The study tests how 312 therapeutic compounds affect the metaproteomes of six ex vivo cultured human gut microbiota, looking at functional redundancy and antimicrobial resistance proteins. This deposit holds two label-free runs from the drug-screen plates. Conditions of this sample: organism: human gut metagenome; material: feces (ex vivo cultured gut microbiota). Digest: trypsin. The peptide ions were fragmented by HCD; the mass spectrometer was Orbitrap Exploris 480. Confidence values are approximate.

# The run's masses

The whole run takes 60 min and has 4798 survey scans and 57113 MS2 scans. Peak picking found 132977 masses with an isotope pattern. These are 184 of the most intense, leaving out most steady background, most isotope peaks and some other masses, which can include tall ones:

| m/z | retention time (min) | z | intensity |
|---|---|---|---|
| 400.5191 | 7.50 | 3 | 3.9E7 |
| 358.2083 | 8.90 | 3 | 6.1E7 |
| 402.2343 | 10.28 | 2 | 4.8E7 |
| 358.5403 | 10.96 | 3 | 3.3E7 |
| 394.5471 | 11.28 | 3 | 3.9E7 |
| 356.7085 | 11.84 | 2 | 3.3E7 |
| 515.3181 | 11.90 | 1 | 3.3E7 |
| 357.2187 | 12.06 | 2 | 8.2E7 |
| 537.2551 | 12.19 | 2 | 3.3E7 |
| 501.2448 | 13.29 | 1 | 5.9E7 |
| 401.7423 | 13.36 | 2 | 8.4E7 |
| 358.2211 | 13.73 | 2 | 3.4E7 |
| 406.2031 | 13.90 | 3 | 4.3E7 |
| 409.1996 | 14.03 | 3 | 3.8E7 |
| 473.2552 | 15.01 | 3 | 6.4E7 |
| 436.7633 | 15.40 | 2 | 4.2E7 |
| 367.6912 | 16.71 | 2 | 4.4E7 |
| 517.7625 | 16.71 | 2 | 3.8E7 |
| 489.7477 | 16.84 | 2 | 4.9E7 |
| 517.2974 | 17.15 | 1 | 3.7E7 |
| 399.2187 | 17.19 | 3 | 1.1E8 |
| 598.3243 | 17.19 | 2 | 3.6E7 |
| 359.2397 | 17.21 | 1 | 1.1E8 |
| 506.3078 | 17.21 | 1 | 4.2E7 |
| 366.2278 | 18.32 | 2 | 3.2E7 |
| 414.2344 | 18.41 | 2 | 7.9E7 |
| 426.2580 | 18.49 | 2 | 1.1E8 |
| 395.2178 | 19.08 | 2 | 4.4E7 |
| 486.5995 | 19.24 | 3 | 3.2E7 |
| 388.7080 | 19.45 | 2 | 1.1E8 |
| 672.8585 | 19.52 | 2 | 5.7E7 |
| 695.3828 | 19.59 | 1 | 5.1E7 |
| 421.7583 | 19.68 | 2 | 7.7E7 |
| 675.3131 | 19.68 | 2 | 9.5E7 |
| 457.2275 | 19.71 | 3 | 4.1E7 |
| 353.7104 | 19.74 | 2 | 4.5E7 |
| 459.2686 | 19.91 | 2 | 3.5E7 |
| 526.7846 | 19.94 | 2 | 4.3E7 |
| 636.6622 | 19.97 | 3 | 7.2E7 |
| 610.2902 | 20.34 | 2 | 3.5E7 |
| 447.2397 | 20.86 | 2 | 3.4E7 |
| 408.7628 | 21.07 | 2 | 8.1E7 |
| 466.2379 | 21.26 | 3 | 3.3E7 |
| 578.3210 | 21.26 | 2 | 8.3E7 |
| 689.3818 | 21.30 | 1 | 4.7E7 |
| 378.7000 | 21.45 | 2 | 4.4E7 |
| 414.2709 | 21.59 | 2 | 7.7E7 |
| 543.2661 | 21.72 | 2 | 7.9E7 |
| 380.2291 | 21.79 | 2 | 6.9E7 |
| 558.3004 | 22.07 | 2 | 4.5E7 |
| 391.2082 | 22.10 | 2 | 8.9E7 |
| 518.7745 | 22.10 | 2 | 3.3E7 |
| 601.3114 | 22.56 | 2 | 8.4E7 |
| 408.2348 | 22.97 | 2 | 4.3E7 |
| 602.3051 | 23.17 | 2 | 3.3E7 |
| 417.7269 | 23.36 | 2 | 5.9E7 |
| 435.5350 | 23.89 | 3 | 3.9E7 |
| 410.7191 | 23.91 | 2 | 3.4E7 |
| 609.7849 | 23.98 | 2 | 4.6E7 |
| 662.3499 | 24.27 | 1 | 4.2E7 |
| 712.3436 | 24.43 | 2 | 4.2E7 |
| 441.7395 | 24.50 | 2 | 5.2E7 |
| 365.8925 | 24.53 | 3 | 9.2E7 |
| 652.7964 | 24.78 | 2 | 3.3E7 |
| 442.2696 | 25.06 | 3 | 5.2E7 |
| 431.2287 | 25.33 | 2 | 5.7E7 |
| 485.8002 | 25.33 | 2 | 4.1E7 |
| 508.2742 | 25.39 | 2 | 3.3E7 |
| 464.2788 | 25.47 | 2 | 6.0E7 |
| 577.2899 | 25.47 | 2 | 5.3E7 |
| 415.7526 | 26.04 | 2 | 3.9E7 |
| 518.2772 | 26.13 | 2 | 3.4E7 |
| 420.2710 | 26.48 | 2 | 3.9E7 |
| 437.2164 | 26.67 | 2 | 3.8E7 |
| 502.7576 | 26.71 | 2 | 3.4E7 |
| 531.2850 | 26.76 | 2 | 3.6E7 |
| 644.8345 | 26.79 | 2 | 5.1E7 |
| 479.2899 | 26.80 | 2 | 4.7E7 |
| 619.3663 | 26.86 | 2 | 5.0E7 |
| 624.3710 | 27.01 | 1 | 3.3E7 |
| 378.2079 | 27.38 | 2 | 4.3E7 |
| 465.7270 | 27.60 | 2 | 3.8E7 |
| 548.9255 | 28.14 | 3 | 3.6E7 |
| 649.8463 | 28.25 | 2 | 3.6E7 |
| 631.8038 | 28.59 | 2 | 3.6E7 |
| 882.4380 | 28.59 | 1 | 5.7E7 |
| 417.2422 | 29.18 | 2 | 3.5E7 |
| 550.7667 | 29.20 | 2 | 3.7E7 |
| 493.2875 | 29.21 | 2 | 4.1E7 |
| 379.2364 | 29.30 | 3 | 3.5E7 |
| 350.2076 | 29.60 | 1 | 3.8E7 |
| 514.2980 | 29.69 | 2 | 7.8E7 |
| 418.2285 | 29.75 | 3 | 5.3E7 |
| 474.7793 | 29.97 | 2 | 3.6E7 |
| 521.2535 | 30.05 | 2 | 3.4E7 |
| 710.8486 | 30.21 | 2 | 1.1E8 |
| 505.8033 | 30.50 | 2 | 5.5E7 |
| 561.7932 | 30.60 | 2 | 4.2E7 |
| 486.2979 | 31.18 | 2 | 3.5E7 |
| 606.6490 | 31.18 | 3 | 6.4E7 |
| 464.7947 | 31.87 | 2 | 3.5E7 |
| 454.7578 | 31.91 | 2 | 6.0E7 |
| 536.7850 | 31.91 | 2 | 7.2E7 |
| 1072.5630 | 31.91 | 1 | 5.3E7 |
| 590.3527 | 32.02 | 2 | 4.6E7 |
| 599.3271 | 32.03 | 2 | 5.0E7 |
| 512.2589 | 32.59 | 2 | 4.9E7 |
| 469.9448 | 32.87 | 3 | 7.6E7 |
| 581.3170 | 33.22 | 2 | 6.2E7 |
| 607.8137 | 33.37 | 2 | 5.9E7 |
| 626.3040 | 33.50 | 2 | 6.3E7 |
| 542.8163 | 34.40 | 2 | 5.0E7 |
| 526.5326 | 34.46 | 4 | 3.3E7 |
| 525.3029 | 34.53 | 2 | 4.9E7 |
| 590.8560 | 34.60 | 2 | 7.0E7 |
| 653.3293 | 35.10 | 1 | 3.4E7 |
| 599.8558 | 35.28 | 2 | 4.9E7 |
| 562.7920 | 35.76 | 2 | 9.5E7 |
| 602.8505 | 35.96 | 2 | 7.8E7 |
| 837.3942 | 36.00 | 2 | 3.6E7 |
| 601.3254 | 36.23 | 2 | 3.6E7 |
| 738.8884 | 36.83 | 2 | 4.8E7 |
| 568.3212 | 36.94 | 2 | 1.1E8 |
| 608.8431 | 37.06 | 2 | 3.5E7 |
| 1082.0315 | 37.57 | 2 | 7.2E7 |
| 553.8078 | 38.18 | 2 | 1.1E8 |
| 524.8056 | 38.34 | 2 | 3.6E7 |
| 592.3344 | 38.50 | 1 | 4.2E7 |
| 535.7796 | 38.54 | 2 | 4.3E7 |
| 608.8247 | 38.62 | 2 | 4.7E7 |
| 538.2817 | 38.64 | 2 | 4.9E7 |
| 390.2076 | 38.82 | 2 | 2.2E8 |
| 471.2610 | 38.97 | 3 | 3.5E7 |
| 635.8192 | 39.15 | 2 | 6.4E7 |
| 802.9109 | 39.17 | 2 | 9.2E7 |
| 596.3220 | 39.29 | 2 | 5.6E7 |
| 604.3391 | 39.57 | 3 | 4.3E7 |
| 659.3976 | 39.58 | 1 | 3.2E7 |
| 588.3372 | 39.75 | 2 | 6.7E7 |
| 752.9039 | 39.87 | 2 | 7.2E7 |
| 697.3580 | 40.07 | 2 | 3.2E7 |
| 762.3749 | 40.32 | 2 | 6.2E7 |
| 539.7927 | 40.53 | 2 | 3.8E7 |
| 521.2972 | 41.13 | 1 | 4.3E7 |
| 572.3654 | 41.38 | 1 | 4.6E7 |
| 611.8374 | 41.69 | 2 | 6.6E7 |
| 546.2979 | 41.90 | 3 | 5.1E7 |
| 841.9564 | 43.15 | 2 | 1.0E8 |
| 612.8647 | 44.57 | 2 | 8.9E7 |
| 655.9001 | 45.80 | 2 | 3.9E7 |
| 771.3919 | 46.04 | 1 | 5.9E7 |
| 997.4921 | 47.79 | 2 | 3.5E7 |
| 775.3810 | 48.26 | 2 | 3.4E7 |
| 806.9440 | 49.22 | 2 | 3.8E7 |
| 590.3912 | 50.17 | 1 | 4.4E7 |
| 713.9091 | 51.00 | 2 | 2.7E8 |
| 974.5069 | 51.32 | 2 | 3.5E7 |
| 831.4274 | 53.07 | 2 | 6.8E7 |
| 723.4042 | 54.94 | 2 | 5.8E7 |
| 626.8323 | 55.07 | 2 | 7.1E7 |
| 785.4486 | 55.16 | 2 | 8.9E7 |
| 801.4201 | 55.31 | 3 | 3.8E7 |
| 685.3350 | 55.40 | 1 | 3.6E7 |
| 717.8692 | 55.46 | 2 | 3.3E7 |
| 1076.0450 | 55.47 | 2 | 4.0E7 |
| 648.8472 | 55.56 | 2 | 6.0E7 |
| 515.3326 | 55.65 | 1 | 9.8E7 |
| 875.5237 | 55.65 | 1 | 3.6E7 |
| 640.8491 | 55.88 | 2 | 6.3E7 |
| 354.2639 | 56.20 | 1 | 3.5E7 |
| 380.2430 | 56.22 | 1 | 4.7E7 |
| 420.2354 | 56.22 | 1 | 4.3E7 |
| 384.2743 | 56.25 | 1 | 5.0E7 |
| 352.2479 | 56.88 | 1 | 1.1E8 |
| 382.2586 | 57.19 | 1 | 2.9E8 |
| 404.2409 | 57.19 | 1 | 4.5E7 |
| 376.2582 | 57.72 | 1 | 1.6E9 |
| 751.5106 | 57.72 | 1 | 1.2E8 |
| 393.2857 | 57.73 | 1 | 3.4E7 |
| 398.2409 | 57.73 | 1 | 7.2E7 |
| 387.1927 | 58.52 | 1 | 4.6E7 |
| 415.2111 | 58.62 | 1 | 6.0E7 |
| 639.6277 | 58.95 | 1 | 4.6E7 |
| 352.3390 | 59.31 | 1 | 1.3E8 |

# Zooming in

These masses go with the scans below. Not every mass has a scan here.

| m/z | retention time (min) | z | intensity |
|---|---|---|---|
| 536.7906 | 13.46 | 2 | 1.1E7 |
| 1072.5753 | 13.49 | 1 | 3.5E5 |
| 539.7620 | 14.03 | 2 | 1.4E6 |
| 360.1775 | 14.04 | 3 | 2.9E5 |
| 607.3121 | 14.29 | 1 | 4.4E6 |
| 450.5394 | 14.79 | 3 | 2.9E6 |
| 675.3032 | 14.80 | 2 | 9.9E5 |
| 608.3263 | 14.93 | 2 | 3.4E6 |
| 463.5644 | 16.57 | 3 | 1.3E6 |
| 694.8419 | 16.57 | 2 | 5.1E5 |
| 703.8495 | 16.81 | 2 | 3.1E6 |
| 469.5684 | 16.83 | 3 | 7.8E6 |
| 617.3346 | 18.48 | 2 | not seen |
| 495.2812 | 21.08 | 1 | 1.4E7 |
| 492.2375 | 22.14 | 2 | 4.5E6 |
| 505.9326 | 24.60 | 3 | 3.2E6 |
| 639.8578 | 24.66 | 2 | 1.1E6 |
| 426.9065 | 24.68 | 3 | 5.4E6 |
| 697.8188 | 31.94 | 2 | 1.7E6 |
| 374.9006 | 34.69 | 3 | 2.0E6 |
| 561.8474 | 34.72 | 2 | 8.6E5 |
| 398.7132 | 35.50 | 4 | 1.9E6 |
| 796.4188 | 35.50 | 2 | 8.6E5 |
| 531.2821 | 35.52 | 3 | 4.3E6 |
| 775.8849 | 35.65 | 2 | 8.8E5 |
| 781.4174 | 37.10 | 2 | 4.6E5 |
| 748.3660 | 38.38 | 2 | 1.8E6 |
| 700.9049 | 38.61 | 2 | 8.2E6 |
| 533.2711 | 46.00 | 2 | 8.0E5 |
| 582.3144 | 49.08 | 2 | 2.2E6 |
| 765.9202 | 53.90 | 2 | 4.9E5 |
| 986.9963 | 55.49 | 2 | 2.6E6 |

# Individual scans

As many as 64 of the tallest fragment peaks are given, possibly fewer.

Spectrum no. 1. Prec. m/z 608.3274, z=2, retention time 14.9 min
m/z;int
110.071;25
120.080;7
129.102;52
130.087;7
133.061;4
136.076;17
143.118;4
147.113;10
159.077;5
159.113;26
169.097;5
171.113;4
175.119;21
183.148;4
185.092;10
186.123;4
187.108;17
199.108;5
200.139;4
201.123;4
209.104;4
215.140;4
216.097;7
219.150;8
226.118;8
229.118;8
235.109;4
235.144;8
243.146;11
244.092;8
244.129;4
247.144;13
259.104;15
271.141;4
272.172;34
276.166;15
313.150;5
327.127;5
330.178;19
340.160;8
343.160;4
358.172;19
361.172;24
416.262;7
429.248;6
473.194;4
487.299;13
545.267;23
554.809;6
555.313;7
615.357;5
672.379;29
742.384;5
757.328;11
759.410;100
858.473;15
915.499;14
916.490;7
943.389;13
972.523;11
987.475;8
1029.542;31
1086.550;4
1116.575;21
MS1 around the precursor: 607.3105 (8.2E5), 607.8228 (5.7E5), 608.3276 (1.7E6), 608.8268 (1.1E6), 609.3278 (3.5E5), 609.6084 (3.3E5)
Labelled peaks: 175.119 [y(1) +R]; 416.262 [y(4) +GAI]; 487.299 [y(5) +A]; 615.357 [y(6) +Q]; 672.379 [y(7) +G]; 759.410 [y(8) +S]; 858.473 [y(9) +V]; 915.499 [y(10) +G]; 972.523 [y(11) +G]; 1029.542 [y(12) +G]; 1116.575 [y(13) +S]; 187.108 [b(2) +VS]; 244.129 [b(3) +G]; 358.172 [b(5) +GG]; 742.384 [y(8)-NH3]; 169.097 [b(2)-H2O]; 226.118 [b(3)-H2O]; 340.160 [b(5)-H2O]; 159.113 [a(2)]; 330.178 [a(5)]; 259.104 [internal SGGG]; 271.141 [internal GGGV]
Possible sequences:
1. VSGGGVSGQAGAIR	99%

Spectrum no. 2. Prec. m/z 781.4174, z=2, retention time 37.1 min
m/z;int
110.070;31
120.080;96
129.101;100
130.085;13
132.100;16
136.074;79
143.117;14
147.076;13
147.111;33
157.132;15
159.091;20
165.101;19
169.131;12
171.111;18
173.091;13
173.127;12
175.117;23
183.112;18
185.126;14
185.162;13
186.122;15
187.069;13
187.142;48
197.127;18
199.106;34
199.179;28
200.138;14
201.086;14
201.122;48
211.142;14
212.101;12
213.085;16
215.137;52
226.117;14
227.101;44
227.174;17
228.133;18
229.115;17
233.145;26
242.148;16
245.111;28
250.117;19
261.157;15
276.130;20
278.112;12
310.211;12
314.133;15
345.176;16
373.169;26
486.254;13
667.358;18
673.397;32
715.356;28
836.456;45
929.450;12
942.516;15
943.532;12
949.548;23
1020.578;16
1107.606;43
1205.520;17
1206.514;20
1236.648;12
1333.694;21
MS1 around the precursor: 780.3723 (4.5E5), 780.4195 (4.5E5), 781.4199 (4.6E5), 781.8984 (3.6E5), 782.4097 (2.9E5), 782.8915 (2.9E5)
Labelled peaks: 175.117 [y(1) +R]; 673.397 [y(6)]; 836.456 [y(7) +Y]; 949.548 [y(8) +L]; 1020.578 [y(9) +A]; 1107.606 [y(10) +S]; 1236.648 [y(11) +E]; 1333.694 [y(12) +P]; 667.358 [y(12)(2+)]; 229.115 [b(2) +EV]; 201.122 [a(2)]; 314.133 [internal PES]; 136.074 [Imm-Y]
Possible sequences:
1. EVPESALYGVQTLR	95%

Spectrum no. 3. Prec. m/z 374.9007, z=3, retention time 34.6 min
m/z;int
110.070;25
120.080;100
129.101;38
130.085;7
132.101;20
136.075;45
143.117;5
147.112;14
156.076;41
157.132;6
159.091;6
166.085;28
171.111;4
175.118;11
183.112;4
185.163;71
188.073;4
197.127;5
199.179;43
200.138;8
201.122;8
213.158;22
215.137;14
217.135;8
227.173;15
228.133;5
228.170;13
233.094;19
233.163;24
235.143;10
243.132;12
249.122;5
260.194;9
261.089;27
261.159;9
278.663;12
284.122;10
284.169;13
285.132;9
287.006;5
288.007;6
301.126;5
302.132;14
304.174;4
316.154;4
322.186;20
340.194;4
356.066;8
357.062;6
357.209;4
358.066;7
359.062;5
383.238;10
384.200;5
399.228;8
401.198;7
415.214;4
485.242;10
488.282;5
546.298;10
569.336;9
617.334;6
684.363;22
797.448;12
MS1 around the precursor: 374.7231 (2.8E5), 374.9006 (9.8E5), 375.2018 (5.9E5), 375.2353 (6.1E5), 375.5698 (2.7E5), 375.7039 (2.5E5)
Labelled peaks: 156.076 [y(1) +H]; 284.169 [y(2) +K]; 383.238 [y(3) +V]; 569.336 [y(5) +SV]; 684.363 [y(6) +D]; 797.448 [y(7) +L]; 399.228 [y(7)(2+)]; 213.158 [b(2) +LV]; 185.163 [a(2)]; 284.122 [internal DSV-H2O]; 302.132 [internal DSV]; 401.198 [internal DSVV]; 415.214 [internal LDSV]; 110.070 [Imm-H]
Possible sequences:
1. LVLLDSVVKH	99%

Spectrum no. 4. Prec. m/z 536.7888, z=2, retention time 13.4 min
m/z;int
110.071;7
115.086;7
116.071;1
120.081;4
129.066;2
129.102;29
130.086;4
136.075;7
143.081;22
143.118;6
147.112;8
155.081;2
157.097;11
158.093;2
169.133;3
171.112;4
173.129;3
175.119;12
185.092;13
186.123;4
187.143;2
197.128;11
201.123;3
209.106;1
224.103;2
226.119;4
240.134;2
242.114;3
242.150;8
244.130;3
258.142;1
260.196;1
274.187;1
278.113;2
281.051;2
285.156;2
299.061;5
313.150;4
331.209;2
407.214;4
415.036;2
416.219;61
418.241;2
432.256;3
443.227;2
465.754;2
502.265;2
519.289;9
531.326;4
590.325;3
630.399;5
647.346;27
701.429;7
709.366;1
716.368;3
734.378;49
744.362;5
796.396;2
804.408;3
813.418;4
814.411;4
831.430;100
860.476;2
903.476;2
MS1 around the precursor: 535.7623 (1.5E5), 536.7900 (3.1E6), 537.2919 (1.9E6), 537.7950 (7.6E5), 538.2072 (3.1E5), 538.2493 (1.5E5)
Labelled peaks: 175.119 [y(1) +R]; 274.187 [y(2) +V]; 331.209 [y(3) +G]; 432.256 [y(4) +T]; 519.289 [y(5) +S]; 590.325 [y(6) +A]; 647.346 [y(7) +G]; 734.378 [y(8) +S]; 831.430 [y(9) +P]; 416.219 [y(9)(2+)]; 465.754 [y(10)(2+) +V]; 143.081 [b(2) +AA]; 242.150 [b(3) +V]; 158.093 [y(1)-NH3]; 502.265 [y(5)-NH3]; 716.368 [y(8)-H2O]; 813.418 [y(9)-H2O]; 814.411 [y(9)-NH3]; 407.214 [y(9)-H2O(2+)]; 115.086 [a(2)]; 129.102 [internal GV-CO]; 143.118 [internal AV-CO]; 157.097 [internal GV]; 169.133 [internal VP-CO]; 171.112 [internal AV]; 185.092 [internal PS]; 197.128 [internal VP]; 224.103 [internal PSG-H2O]; 240.134 [internal TGV-H2O]; 242.114 [internal PSG]; 258.142 [internal TGV]; 313.150 [internal PSGA]
Possible sequences:
1. AAVPSGASTGVR	99%
Probable co-eluting peptide: GADKAVLVSGR/2 at m/z 536.81, with 129.066 [b(2)]; 418.241 [y(4)]; 443.227 [b(5)]; 531.326 [y(5)]; 701.429 [y(7)]

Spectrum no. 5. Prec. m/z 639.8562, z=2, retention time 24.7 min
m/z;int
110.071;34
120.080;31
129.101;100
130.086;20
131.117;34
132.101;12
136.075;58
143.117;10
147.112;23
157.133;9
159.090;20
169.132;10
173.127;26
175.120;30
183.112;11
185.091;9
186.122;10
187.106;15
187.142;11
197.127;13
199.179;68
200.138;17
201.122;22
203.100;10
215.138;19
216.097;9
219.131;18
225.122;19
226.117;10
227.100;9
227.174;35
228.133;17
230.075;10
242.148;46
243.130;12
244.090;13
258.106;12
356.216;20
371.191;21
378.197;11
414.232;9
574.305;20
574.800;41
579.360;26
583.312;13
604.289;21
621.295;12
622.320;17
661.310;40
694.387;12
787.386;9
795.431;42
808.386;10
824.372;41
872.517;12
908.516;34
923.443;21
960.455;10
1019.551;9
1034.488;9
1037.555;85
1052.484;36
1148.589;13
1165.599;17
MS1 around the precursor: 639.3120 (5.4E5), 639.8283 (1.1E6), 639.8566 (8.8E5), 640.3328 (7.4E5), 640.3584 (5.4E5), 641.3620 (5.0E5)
Labelled peaks: 175.120 [y(1) +R]; 579.360 [y(4) +KIY]; 694.387 [y(5) +D]; 795.431 [y(6) +T]; 908.516 [y(7) +L]; 1037.555 [y(8) +E]; 583.312 [y(9)(2+) +Q]; 242.148 [b(2) +IQ]; 371.191 [b(3) +E]; 1019.551 [y(8)-H2O]; 1148.589 [y(9)-NH3]; 574.305 [y(9)-H2O(2+)]; 574.800 [y(9)-NH3(2+)]; 225.122 [b(2)-NH3]; 136.075 [Imm-Y]
Possible sequences:
1. IQELTDKIYR	99%

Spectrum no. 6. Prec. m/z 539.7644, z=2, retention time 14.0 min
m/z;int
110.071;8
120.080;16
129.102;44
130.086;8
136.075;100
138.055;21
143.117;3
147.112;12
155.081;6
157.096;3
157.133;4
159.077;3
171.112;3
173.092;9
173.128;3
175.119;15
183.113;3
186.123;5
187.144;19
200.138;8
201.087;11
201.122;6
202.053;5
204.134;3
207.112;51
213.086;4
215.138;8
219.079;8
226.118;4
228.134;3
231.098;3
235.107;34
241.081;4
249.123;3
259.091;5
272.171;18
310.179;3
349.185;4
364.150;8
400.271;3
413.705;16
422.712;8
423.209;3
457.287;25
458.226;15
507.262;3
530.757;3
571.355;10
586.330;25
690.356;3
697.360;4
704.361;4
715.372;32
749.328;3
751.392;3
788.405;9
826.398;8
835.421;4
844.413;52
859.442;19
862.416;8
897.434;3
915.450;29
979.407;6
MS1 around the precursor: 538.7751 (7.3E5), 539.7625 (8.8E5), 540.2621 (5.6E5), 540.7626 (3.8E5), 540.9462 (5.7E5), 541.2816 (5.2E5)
Labelled peaks: 175.119 [y(1) +R]; 272.171 [y(2) +P]; 457.287 [y(4) +GK]; 586.330 [y(5) +E]; 715.372 [y(6) +E]; 844.413 [y(7) +E]; 422.712 [y(7)(2+)]; 915.450 [y(8) +A]; 458.226 [y(8)(2+)]; 235.107 [b(2) +YA]; 364.150 [b(3) +E]; 697.360 [y(6)-H2O]; 349.185 [y(6)-H2O(2+)]; 826.398 [y(7)-H2O]; 413.705 [y(7)-H2O(2+)]; 897.434 [y(8)-H2O]; 207.112 [a(2)]; 530.757 [parent-H2O(2+)]; 173.092 [internal AE-CO]; 186.123 [internal GK]; 201.087 [internal AE]; 231.098 [internal EE-CO]; 241.081 [internal EE-H2O]; 259.091 [internal EE]; 136.075 [Imm-Y]
Possible sequences:
1. YAEEEGKPR	99%

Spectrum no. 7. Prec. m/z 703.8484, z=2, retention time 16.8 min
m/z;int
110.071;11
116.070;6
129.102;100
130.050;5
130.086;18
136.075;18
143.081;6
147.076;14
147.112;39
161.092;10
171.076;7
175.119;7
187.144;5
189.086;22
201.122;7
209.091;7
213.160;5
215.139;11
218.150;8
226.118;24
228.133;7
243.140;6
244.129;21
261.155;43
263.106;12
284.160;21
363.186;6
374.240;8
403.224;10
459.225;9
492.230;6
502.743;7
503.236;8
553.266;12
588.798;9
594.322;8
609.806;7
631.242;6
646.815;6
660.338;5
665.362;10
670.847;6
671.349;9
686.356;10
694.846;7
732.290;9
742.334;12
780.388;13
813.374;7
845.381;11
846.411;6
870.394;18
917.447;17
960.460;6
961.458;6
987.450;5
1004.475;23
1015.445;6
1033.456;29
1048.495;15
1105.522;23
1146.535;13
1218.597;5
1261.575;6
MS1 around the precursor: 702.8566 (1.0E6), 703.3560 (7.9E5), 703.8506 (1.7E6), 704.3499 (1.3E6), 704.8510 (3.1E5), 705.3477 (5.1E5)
Labelled peaks: 147.112 [y(1) +K]; 261.155 [y(2) +N]; 374.240 [y(3) +I]; 594.322 [y(5) +GY]; 665.362 [y(6) +A]; 780.388 [y(7) +D]; 917.447 [y(8) +H]; 459.225 [y(8)(2+)]; 1004.475 [y(9) +S]; 502.743 [y(9)(2+)]; 1105.522 [y(10) +T]; 553.266 [y(10)(2+)]; 1218.597 [y(11) +I]; 609.806 [y(11)(2+)]; 660.338 [y(12)(2+) +T]; 189.086 [b(2) +ST]; 742.334 [b(7)]; 813.374 [b(8) +A]; 870.394 [b(9) +G]; 1033.456 [b(10) +Y]; 1146.535 [b(11) +I]; 129.102 [y(1)-H2O]; 130.086 [y(1)-NH3]; 244.129 [y(2)-NH3]; 987.450 [y(9)-NH3]; 171.076 [b(2)-H2O]; 284.160 [b(3)-H2O]; 1015.445 [b(10)-H2O]; 161.092 [a(2)]; 694.846 [parent-H2O(2+)]; 187.144 [internal TI-CO]; 215.139 [internal TI]; 228.133 [internal IN]; 110.071 [Imm-H]; 136.075 [Imm-Y]
Possible sequences:
1. STITSHDAGYINK	99%

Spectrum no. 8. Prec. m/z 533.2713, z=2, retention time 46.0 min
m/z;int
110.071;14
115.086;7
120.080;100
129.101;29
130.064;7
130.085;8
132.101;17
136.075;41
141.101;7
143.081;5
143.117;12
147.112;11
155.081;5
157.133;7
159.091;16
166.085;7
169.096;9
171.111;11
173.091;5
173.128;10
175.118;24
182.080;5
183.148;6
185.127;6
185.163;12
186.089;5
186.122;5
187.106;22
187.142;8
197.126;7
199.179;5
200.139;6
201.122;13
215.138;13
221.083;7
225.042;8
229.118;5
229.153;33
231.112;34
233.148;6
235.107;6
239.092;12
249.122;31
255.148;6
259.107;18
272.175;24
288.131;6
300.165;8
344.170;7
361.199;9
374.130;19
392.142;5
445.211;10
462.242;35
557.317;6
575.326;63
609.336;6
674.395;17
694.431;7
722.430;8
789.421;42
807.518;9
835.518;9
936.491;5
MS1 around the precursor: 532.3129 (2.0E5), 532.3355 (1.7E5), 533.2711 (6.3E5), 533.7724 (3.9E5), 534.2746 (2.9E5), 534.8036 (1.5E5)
Labelled peaks: 175.118 [y(1) +R]; 361.199 [y(2) +W]; 462.242 [y(3) +T]; 575.326 [y(4) +L]; 674.395 [y(5) +V]; 789.421 [y(6) +D]; 936.491 [y(7) +F]; 392.142 [b(3) +EFD]; 344.170 [y(2)-NH3]; 445.211 [y(3)-NH3]; 557.317 [y(4)-H2O]; 259.107 [b(2)-H2O]; 374.130 [b(3)-H2O]; 249.122 [a(2)]; 187.142 [internal LT-CO]; 197.126 [internal LT-H2O]; 215.138 [internal LT]; 288.131 [internal TW]; 120.080 [Imm-F]; 159.091 [Imm-W]
Possible sequences:
1. EFDVLTWR	99%

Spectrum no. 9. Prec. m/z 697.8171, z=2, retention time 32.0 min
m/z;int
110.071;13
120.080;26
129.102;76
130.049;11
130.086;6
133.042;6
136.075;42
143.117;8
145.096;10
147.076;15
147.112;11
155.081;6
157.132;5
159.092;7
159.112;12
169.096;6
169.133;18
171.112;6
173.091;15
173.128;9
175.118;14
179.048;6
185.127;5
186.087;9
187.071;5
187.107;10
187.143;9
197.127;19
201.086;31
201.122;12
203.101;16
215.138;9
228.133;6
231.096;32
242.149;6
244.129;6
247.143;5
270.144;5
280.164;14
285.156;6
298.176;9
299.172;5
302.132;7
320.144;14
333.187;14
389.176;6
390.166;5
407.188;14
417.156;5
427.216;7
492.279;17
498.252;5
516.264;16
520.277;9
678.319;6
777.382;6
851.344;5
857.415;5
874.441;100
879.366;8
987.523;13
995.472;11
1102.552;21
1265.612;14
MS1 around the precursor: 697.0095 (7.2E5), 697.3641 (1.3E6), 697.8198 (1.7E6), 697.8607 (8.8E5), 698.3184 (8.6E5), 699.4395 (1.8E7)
Labelled peaks: 320.144 [y(3) +TEA]; 516.264 [y(5) +PV]; 173.091 [b(2) +TA]; 302.132 [b(3) +E]; 417.156 [b(4) +D]; 879.366 [b(8)]; 201.086 [y(2)-H2O]; 498.252 [y(5)-H2O]; 155.081 [b(2)-H2O]; 145.096 [a(2)]; 136.075 [Imm-Y]
Possible sequences:
1. TAEDYLGEPVTEA	75%
2. anything else	25%

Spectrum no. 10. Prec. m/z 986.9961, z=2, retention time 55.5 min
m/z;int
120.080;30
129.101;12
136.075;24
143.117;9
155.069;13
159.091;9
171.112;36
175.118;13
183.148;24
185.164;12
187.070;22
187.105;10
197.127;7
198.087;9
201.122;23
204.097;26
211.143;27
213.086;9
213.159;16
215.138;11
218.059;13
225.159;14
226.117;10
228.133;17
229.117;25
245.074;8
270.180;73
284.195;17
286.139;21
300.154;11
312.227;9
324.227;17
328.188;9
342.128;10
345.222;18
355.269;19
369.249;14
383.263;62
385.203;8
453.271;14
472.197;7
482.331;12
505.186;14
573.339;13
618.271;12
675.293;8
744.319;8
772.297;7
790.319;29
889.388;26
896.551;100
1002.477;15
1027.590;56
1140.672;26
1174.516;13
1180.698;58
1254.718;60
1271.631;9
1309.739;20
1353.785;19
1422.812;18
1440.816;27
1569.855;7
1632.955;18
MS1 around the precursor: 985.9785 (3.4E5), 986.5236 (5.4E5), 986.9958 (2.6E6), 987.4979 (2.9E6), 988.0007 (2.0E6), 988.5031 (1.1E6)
Labelled peaks: 175.118 [y(1) +R]; 345.222 [y(3) +AV]; 896.551 [y(8)]; 1027.590 [y(9) +M]; 1140.672 [y(10) +L]; 1254.718 [y(11) +N]; 1353.785 [y(12) +V]; 1440.816 [y(13) +S]; 1569.855 [y(14) +E]; 218.059 [b(2) +GC[Carbamidomethyl]]; 1422.812 [y(13)-H2O]; 286.139 [internal DAV]; 300.154 [internal LDA]; 324.227 [internal PLI]
Possible sequences:
1. GC[Carbamidomethyl]ADESVNLMPLILDAVR	99%

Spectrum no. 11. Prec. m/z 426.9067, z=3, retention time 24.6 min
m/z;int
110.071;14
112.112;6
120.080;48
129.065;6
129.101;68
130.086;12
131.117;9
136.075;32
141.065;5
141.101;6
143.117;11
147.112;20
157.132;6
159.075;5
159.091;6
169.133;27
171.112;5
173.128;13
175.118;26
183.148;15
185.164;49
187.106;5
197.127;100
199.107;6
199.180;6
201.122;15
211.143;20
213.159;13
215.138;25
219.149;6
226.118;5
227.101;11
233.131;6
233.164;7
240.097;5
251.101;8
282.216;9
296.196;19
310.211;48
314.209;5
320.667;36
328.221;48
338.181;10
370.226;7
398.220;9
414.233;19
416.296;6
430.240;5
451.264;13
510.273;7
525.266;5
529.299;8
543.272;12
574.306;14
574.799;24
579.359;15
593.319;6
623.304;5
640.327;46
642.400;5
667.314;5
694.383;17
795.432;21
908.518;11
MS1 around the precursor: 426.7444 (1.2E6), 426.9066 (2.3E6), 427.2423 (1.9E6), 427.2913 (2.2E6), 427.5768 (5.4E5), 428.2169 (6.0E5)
The same neutral mass as scan 5, in a different charge state and at about the same time. The peaks in common include scan 5's y(1), y(4), y(5), y(6) and y(7).
Labelled peaks: 175.118 [y(1) +R]; 338.181 [y(2) +Y]; 451.264 [y(3) +I]; 579.359 [y(4) +K]; 694.383 [y(5) +D]; 795.432 [y(6) +T]; 398.220 [y(6)(2+)]; 908.518 [y(7) +L]; 510.273 [y(8)-H2O(2+)]; 574.306 [y(9)-H2O(2+)]; 574.799 [y(9)-NH3(2+)]; 136.075 [Imm-Y]
Possible sequences:
1. IQELTDKIYR	99%

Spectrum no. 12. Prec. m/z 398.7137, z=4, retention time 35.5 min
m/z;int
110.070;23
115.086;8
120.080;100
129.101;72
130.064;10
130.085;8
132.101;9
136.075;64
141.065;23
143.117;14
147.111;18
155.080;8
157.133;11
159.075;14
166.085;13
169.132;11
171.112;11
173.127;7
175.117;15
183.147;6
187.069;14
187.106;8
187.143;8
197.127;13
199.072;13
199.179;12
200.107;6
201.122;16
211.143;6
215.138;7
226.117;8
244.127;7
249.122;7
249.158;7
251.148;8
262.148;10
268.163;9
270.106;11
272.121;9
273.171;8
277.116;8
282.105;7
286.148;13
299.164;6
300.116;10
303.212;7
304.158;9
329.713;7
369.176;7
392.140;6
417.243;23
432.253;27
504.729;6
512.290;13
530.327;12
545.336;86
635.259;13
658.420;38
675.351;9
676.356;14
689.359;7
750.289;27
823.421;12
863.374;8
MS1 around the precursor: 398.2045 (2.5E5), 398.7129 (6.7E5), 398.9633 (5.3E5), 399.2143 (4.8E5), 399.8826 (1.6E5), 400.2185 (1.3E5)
Labelled peaks: 147.111 [y(1) +K]; 303.212 [y(2) +R]; 432.253 [y(3) +E]; 545.336 [y(4) +L]; 273.171 [y(4)(2+)]; 658.420 [y(5) +I]; 329.713 [y(5)(2+)]; 187.069 [b(2) +AD]; 129.101 [y(1)-H2O]; 130.085 [y(1)-NH3]; 159.075 [a(2)]; 392.140 [internal FED]; 120.080 [Imm-F]
Possible sequences:
1. ADDKFEDLILERK	99%

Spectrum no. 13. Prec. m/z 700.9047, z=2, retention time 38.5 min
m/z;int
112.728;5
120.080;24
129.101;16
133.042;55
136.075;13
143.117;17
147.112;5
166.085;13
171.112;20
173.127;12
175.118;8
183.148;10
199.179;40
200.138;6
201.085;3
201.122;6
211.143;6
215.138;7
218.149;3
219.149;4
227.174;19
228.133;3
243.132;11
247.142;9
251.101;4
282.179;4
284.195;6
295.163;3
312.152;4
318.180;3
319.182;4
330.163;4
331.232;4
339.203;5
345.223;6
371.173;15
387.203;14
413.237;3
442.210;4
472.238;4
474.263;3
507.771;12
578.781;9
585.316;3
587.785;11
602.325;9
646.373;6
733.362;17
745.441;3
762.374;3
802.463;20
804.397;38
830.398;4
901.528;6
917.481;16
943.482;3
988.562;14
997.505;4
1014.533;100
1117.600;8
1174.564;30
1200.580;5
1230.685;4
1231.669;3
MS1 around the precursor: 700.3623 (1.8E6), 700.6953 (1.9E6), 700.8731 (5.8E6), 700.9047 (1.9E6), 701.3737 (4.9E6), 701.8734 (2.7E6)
Labelled peaks: 147.112 [y(1) +K]; 218.149 [y(2) +A]; 331.232 [y(3) +L]; 646.373 [y(6) +TDV]; 745.441 [y(7) +V]; 802.463 [y(8) +G]; 901.528 [y(9) +V]; 988.562 [y(10) +S]; 1117.600 [y(11) +E]; 1230.685 [y(12) +L]; 171.112 [b(2) +AV]; 284.195 [b(3) +L]; 413.237 [b(4) +E]; 129.101 [y(1)-H2O]; 200.138 [y(2)-H2O]; 201.122 [y(2)-NH3]; 143.117 [a(2)]
Possible sequences:
1. AVLESVGVTDVLAK	99%

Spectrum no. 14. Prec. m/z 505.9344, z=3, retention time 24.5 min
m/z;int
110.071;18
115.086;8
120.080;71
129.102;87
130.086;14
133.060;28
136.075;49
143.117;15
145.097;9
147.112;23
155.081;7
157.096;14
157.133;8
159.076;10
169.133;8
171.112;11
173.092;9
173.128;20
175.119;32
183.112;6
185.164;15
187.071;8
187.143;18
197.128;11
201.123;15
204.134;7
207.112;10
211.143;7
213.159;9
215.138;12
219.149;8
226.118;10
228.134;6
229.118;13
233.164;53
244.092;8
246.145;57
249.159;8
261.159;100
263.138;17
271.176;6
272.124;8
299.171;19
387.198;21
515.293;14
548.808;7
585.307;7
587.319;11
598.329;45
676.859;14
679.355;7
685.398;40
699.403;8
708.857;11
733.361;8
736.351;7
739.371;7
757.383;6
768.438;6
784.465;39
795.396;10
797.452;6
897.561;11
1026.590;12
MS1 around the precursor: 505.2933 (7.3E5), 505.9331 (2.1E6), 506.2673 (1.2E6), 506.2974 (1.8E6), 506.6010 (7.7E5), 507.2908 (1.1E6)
Labelled peaks: 175.119 [y(1) +R]; 387.198 [y(3) +PD]; 515.293 [y(4) +K]; 685.398 [y(6) +GI]; 784.465 [y(7) +V]; 1026.590 [y(9) +EI]; 587.319 [y(10)(2+) +M[Oxidation]]; 708.857 [y(13)(2+) +GDA]; 157.096 [b(2) +VG]; 272.124 [b(3) +D]; 676.859 [y(13)-CH4SO(2+)]; 129.102 [a(2)]; 244.092 [internal GDA]
Possible sequences:
1. VGDAM[Oxidation]EIVGIKPDR	99%

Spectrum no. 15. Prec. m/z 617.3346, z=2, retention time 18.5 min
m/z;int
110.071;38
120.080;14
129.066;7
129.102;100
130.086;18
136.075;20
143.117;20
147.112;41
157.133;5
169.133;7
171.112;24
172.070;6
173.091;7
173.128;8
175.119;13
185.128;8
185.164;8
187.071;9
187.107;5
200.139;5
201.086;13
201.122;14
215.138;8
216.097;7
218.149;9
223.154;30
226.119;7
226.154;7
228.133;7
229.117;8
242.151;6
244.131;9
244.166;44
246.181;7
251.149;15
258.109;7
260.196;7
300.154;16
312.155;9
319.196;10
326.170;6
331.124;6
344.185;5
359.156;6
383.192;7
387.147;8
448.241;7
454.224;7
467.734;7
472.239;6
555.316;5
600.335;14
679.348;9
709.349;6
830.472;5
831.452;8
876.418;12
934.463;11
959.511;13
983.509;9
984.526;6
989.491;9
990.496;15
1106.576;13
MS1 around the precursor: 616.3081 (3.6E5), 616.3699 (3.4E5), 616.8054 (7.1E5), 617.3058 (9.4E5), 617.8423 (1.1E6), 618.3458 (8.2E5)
Labelled peaks: 147.112 [y(1) +K]; 244.166 [y(2) +P]; 555.316 [y(5) +PVD]; 983.509 [y(9)]; 251.149 [b(2) +HI]; 679.348 [b(6)]; 990.496 [b(9) +PVD]; 129.102 [y(1)-H2O]; 130.086 [y(1)-NH3]; 226.154 [y(2)-H2O]; 223.154 [a(2)]; 312.155 [internal PVD]; 110.071 [Imm-H]
Possible sequences:
1. HISNLNPVDPK	65%
2. anything else	35%

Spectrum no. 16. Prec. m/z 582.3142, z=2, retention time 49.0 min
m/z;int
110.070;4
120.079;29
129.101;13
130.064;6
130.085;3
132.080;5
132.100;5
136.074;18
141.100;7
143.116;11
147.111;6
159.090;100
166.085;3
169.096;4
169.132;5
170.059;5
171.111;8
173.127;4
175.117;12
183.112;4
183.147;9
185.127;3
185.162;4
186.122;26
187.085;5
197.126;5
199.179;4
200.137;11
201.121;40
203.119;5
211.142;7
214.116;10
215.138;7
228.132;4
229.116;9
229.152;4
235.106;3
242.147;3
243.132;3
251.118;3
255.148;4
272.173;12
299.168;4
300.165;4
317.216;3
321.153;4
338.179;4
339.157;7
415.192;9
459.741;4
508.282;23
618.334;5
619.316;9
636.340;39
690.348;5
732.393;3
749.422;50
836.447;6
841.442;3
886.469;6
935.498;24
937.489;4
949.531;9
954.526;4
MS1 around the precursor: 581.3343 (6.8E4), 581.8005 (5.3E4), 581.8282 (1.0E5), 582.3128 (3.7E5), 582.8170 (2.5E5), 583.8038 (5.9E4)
Labelled peaks: 175.117 [y(1) +R]; 338.179 [y(2) +Y]; 508.282 [y(4) +GL]; 636.340 [y(5) +Q]; 749.422 [y(6) +L]; 935.498 [y(7) +W]; 229.116 [b(2) +DL]; 415.192 [b(3) +W]; 321.153 [y(2)-NH3]; 619.316 [y(5)-NH3]; 732.393 [y(6)-NH3]; 459.741 [y(7)-NH3(2+)]; 201.121 [a(2)]; 143.116 [internal GL-CO]; 171.111 [internal GL]; 242.147 [internal LQ]; 272.173 [internal LW-CO]; 299.168 [internal LQG]; 300.165 [internal LW]; 136.074 [Imm-Y]; 159.090 [Imm-W]
Possible sequences:
1. DLWLQGLYR	99%

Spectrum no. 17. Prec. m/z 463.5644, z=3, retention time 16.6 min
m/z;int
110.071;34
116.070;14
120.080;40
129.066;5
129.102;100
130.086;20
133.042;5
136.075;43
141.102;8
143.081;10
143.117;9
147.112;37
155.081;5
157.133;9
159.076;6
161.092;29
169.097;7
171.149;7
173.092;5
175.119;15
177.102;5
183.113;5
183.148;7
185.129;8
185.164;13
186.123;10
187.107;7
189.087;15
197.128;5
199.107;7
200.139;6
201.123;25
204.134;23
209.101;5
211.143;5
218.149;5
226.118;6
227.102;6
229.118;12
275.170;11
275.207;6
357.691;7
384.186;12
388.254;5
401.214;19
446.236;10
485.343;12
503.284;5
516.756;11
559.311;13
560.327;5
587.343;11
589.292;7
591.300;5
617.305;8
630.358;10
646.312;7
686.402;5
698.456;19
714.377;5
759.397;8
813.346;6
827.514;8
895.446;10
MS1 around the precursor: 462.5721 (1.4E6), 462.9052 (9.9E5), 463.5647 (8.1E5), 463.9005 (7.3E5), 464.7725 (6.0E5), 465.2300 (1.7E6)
Labelled peaks: 147.112 [y(1) +K]; 204.134 [y(2) +G]; 275.170 [y(3) +A]; 388.254 [y(4) +I]; 503.284 [y(5) +D]; 895.446 [y(9)]; 516.756 [y(10)(2+) +H]; 189.087 [b(2) +TS]; 129.102 [y(1)-H2O]; 130.086 [y(1)-NH3]; 186.123 [y(2)-H2O]; 187.107 [y(2)-NH3]; 161.092 [a(2)]; 110.071 [Imm-H]; 136.075 [Imm-Y]
Possible sequences:
1. TSPAHGTAYDIAGK	99%

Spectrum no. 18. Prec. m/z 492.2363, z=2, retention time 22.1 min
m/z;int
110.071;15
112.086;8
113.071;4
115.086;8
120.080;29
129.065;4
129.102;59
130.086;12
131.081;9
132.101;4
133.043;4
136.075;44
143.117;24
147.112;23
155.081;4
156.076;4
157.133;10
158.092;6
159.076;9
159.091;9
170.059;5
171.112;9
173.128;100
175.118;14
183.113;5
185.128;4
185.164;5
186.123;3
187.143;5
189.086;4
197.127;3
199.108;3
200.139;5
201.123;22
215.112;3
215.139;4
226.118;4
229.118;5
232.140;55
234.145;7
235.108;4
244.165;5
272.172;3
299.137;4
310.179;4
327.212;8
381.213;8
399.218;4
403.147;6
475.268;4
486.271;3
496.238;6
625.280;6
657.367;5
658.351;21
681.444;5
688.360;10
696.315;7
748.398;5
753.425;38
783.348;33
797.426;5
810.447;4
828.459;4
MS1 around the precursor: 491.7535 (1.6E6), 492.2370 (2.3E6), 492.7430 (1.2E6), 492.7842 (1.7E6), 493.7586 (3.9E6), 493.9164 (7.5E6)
Labelled peaks: 147.112 [y(1) +K]; 234.145 [y(2) +S]; 381.213 [y(3) +F]; 496.238 [y(4) +D]; 625.280 [y(5) +E]; 696.315 [y(6) +A]; 783.348 [y(7) +S]; 201.123 [b(2) +SL]; 129.102 [y(1)-H2O]; 130.086 [y(1)-NH3]; 183.113 [b(2)-H2O]; 173.128 [a(2)]; 403.147 [internal SAED]; 120.080 [Imm-F]
Possible sequences:
1. SLSAEDFSK	99%

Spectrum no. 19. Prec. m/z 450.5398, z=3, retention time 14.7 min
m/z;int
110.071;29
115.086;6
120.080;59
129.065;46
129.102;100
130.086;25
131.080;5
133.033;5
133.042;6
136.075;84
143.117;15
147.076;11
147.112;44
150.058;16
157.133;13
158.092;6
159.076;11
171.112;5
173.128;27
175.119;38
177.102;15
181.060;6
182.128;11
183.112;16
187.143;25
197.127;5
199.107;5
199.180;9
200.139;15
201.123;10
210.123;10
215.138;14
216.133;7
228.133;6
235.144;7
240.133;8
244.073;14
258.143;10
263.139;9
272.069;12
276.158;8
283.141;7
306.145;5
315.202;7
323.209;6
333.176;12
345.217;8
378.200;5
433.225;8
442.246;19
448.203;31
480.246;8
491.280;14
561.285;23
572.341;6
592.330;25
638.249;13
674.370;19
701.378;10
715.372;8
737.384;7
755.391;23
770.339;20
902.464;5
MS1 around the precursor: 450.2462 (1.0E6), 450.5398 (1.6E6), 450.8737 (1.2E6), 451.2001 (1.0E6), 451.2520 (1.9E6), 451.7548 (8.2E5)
Labelled peaks: 147.112 [y(1) +K]; 276.158 [y(2) +E]; 491.280 [y(4) +SK]; 592.330 [y(5) +T]; 755.391 [y(6) +Y]; 378.200 [y(6)(2+)]; 902.464 [y(7) +F]; 480.246 [y(8)(2+) +G]; 129.102 [y(1)-H2O]; 130.086 [y(1)-NH3]; 258.143 [y(2)-H2O]; 737.384 [y(6)-H2O]; 272.069 [b(2)-H2O]; 306.145 [internal TGF]; 120.080 [Imm-F]; 133.042 [Imm-C(cam)]; 136.075 [Imm-Y]
Possible sequences:
1. EC[Carbamidomethyl]TGFYTSKEK	99%

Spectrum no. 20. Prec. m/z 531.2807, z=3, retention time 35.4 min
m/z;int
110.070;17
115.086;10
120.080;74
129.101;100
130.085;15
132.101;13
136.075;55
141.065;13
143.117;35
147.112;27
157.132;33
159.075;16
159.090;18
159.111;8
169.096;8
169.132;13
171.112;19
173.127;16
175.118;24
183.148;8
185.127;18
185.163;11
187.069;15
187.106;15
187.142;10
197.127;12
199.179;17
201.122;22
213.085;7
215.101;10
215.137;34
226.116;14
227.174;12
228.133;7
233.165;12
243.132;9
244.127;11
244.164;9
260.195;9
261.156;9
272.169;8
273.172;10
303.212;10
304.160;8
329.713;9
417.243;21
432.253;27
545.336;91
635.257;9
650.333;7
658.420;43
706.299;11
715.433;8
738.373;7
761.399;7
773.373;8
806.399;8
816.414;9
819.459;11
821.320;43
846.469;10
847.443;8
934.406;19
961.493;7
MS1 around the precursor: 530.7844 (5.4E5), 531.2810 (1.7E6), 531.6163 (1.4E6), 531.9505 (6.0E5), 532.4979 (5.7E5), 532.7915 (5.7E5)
Same neutral mass as scan 12, at another charge and at about the same time. Recurring here: scan 12's b(2), y(1), y(2), y(3), y(4), y(4)(2+), y(5) and y(5)(2+).
Labelled peaks: 147.112 [y(1) +K]; 303.212 [y(2) +R]; 432.253 [y(3) +E]; 545.336 [y(4) +L]; 273.172 [y(4)(2+)]; 658.420 [y(5) +I]; 329.713 [y(5)(2+)]; 187.069 [b(2) +AD]; 706.299 [b(6)]; 821.320 [b(7) +D]; 934.406 [b(8) +L]; 129.101 [y(1)-H2O]; 130.085 [y(1)-NH3]; 159.075 [a(2)]; 120.080 [Imm-F]
Possible sequences:
1. ADDKFEDLILERK	99%

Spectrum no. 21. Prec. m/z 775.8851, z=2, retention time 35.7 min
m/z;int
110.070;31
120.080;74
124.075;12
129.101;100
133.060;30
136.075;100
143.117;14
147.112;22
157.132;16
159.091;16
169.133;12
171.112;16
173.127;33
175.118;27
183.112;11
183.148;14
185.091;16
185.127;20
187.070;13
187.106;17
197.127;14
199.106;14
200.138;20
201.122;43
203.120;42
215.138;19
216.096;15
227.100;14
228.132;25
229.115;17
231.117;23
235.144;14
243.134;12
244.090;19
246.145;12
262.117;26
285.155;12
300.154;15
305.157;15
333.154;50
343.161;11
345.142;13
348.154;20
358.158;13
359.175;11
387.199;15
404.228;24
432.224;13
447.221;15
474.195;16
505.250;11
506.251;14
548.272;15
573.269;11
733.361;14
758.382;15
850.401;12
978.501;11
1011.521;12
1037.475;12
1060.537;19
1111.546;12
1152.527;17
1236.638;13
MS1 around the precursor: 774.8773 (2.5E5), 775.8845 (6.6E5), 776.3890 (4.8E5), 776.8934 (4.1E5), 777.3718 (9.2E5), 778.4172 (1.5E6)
Labelled peaks: 133.060 [y(1) +N]; 246.145 [y(2) +I]; 850.401 [y(8)]; 978.501 [y(9) +K]; 231.117 [b(2) +MV]; 359.175 [b(3) +Q]; 474.195 [b(4) +D]; 573.269 [b(5) +V]; 1011.521 [b(10)]; 228.132 [y(2)-H2O]; 229.115 [y(2)-NH3]; 1060.537 [y(10)-NH3]; 203.120 [a(2)]; 343.161 [internal VQD]; 120.080 [Imm-F]
Possible sequences:
1. MVQDVKPGGVFM[Oxidation]IN	95%

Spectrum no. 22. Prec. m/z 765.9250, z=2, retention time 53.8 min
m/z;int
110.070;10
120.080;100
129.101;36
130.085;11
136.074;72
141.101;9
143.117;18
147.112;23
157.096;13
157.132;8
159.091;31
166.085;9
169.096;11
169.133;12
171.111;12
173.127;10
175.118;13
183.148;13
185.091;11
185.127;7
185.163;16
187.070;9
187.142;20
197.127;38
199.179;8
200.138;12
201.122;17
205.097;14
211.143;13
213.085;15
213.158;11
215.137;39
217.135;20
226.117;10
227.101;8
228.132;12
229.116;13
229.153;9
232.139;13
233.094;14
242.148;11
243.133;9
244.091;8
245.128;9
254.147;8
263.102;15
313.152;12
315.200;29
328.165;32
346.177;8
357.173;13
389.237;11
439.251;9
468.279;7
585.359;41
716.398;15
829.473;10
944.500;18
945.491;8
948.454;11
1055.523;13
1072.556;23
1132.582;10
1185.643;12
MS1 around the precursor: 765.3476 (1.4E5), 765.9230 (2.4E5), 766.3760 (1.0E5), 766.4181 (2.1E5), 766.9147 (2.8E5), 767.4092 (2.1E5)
Labelled peaks: 147.112 [y(1) +K]; 389.237 [y(3) +LE]; 585.359 [y(5) +PV]; 716.398 [y(6) +M]; 829.473 [y(7) +I]; 944.500 [y(8) +D]; 1072.556 [y(9) +Q]; 1185.643 [y(10) +I]; 215.137 [b(2) +IT]; 346.177 [b(3) +M]; 129.101 [y(1)-H2O]; 130.085 [y(1)-NH3]; 1055.523 [y(9)-NH3]; 197.127 [b(2)-H2O]; 328.165 [b(3)-H2O]; 187.142 [a(2)]; 357.173 [internal IQD]; 439.251 [internal PVLE]
Possible sequences:
1. ITMIQDIMPVLEK	90%

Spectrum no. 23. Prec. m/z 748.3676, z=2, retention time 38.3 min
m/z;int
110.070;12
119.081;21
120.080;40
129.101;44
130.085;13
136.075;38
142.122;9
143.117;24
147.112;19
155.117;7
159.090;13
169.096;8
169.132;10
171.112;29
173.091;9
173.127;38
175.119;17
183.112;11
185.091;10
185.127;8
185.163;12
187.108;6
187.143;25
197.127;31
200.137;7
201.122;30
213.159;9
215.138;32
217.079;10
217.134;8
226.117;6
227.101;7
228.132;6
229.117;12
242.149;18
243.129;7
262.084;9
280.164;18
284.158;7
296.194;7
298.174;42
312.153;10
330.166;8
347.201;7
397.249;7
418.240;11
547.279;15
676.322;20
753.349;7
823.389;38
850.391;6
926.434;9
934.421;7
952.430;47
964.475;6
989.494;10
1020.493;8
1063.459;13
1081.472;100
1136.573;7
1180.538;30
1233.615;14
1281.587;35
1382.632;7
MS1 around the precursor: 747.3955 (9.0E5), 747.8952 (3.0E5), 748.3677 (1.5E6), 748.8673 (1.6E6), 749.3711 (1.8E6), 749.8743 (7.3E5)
Labelled peaks: 175.119 [y(1) +R]; 347.201 [y(3) +TA]; 418.240 [y(4) +A]; 547.279 [y(5) +E]; 676.322 [y(6) +E]; 823.389 [y(7) +F]; 952.430 [y(8) +E]; 1081.472 [y(9) +E]; 1180.538 [y(10) +V]; 1281.587 [y(11) +T]; 1382.632 [y(12) +T]; 215.138 [b(2) +LT]; 934.421 [y(8)-H2O]; 1063.459 [y(9)-H2O]; 197.127 [b(2)-H2O]; 298.174 [b(3)-H2O]; 187.143 [a(2)]; 173.091 [internal AT]; 173.127 [internal TV-CO]; 183.112 [internal TV-H2O]; 201.122 [internal TV]; 229.117 [internal VE]; 312.153 [internal TVE-H2O]; 330.166 [internal TVE]; 120.080 [Imm-F]
Possible sequences:
1. LTTVEEFEEATAR	99%

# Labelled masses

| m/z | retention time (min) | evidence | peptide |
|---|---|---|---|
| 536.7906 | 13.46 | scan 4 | AAVPSGASTGVR |
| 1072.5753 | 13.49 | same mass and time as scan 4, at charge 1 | AAVPSGASTGVR |
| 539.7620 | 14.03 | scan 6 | YAEEEGKPR |
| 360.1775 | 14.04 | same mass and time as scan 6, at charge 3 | YAEEEGKPR |
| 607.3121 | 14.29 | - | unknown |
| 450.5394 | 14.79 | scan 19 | EC[Carbamidomethyl]TGFYTSKEK |
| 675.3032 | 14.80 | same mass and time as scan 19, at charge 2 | EC[Carbamidomethyl]TGFYTSKEK |
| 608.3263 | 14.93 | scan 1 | VSGGGVSGQAGAIR |
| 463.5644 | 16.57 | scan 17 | TSPAHGTAYDIAGK |
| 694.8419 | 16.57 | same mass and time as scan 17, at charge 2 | TSPAHGTAYDIAGK |
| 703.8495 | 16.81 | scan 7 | STITSHDAGYINK |
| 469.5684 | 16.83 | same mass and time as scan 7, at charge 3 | STITSHDAGYINK |
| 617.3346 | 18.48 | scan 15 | HISNLNPVDPK (uncertain) |
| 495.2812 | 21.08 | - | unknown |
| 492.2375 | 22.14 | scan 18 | SLSAEDFSK |
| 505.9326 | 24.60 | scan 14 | VGDAM[Oxidation]EIVGIKPDR |
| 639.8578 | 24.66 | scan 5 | IQELTDKIYR |
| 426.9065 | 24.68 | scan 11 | IQELTDKIYR |
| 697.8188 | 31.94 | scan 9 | TAEDYLGEPVTEA (uncertain) |
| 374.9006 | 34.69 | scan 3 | LVLLDSVVKH |
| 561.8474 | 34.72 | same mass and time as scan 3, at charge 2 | LVLLDSVVKH |
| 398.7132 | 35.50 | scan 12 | ADDKFEDLILERK |
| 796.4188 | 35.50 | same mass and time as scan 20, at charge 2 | ADDKFEDLILERK |
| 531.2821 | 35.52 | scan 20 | ADDKFEDLILERK |
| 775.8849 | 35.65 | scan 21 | MVQDVKPGGVFM[Oxidation]IN |
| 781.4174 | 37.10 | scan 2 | EVPESALYGVQTLR |
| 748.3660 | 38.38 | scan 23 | LTTVEEFEEATAR |
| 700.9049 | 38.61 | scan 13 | AVLESVGVTDVLAK |
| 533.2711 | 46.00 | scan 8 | EFDVLTWR |
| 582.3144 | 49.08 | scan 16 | DLWLQGLYR |
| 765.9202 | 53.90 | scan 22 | ITMIQDIMPVLEK |
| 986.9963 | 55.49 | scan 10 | GC[Carbamidomethyl]ADESVNLMPLILDAVR |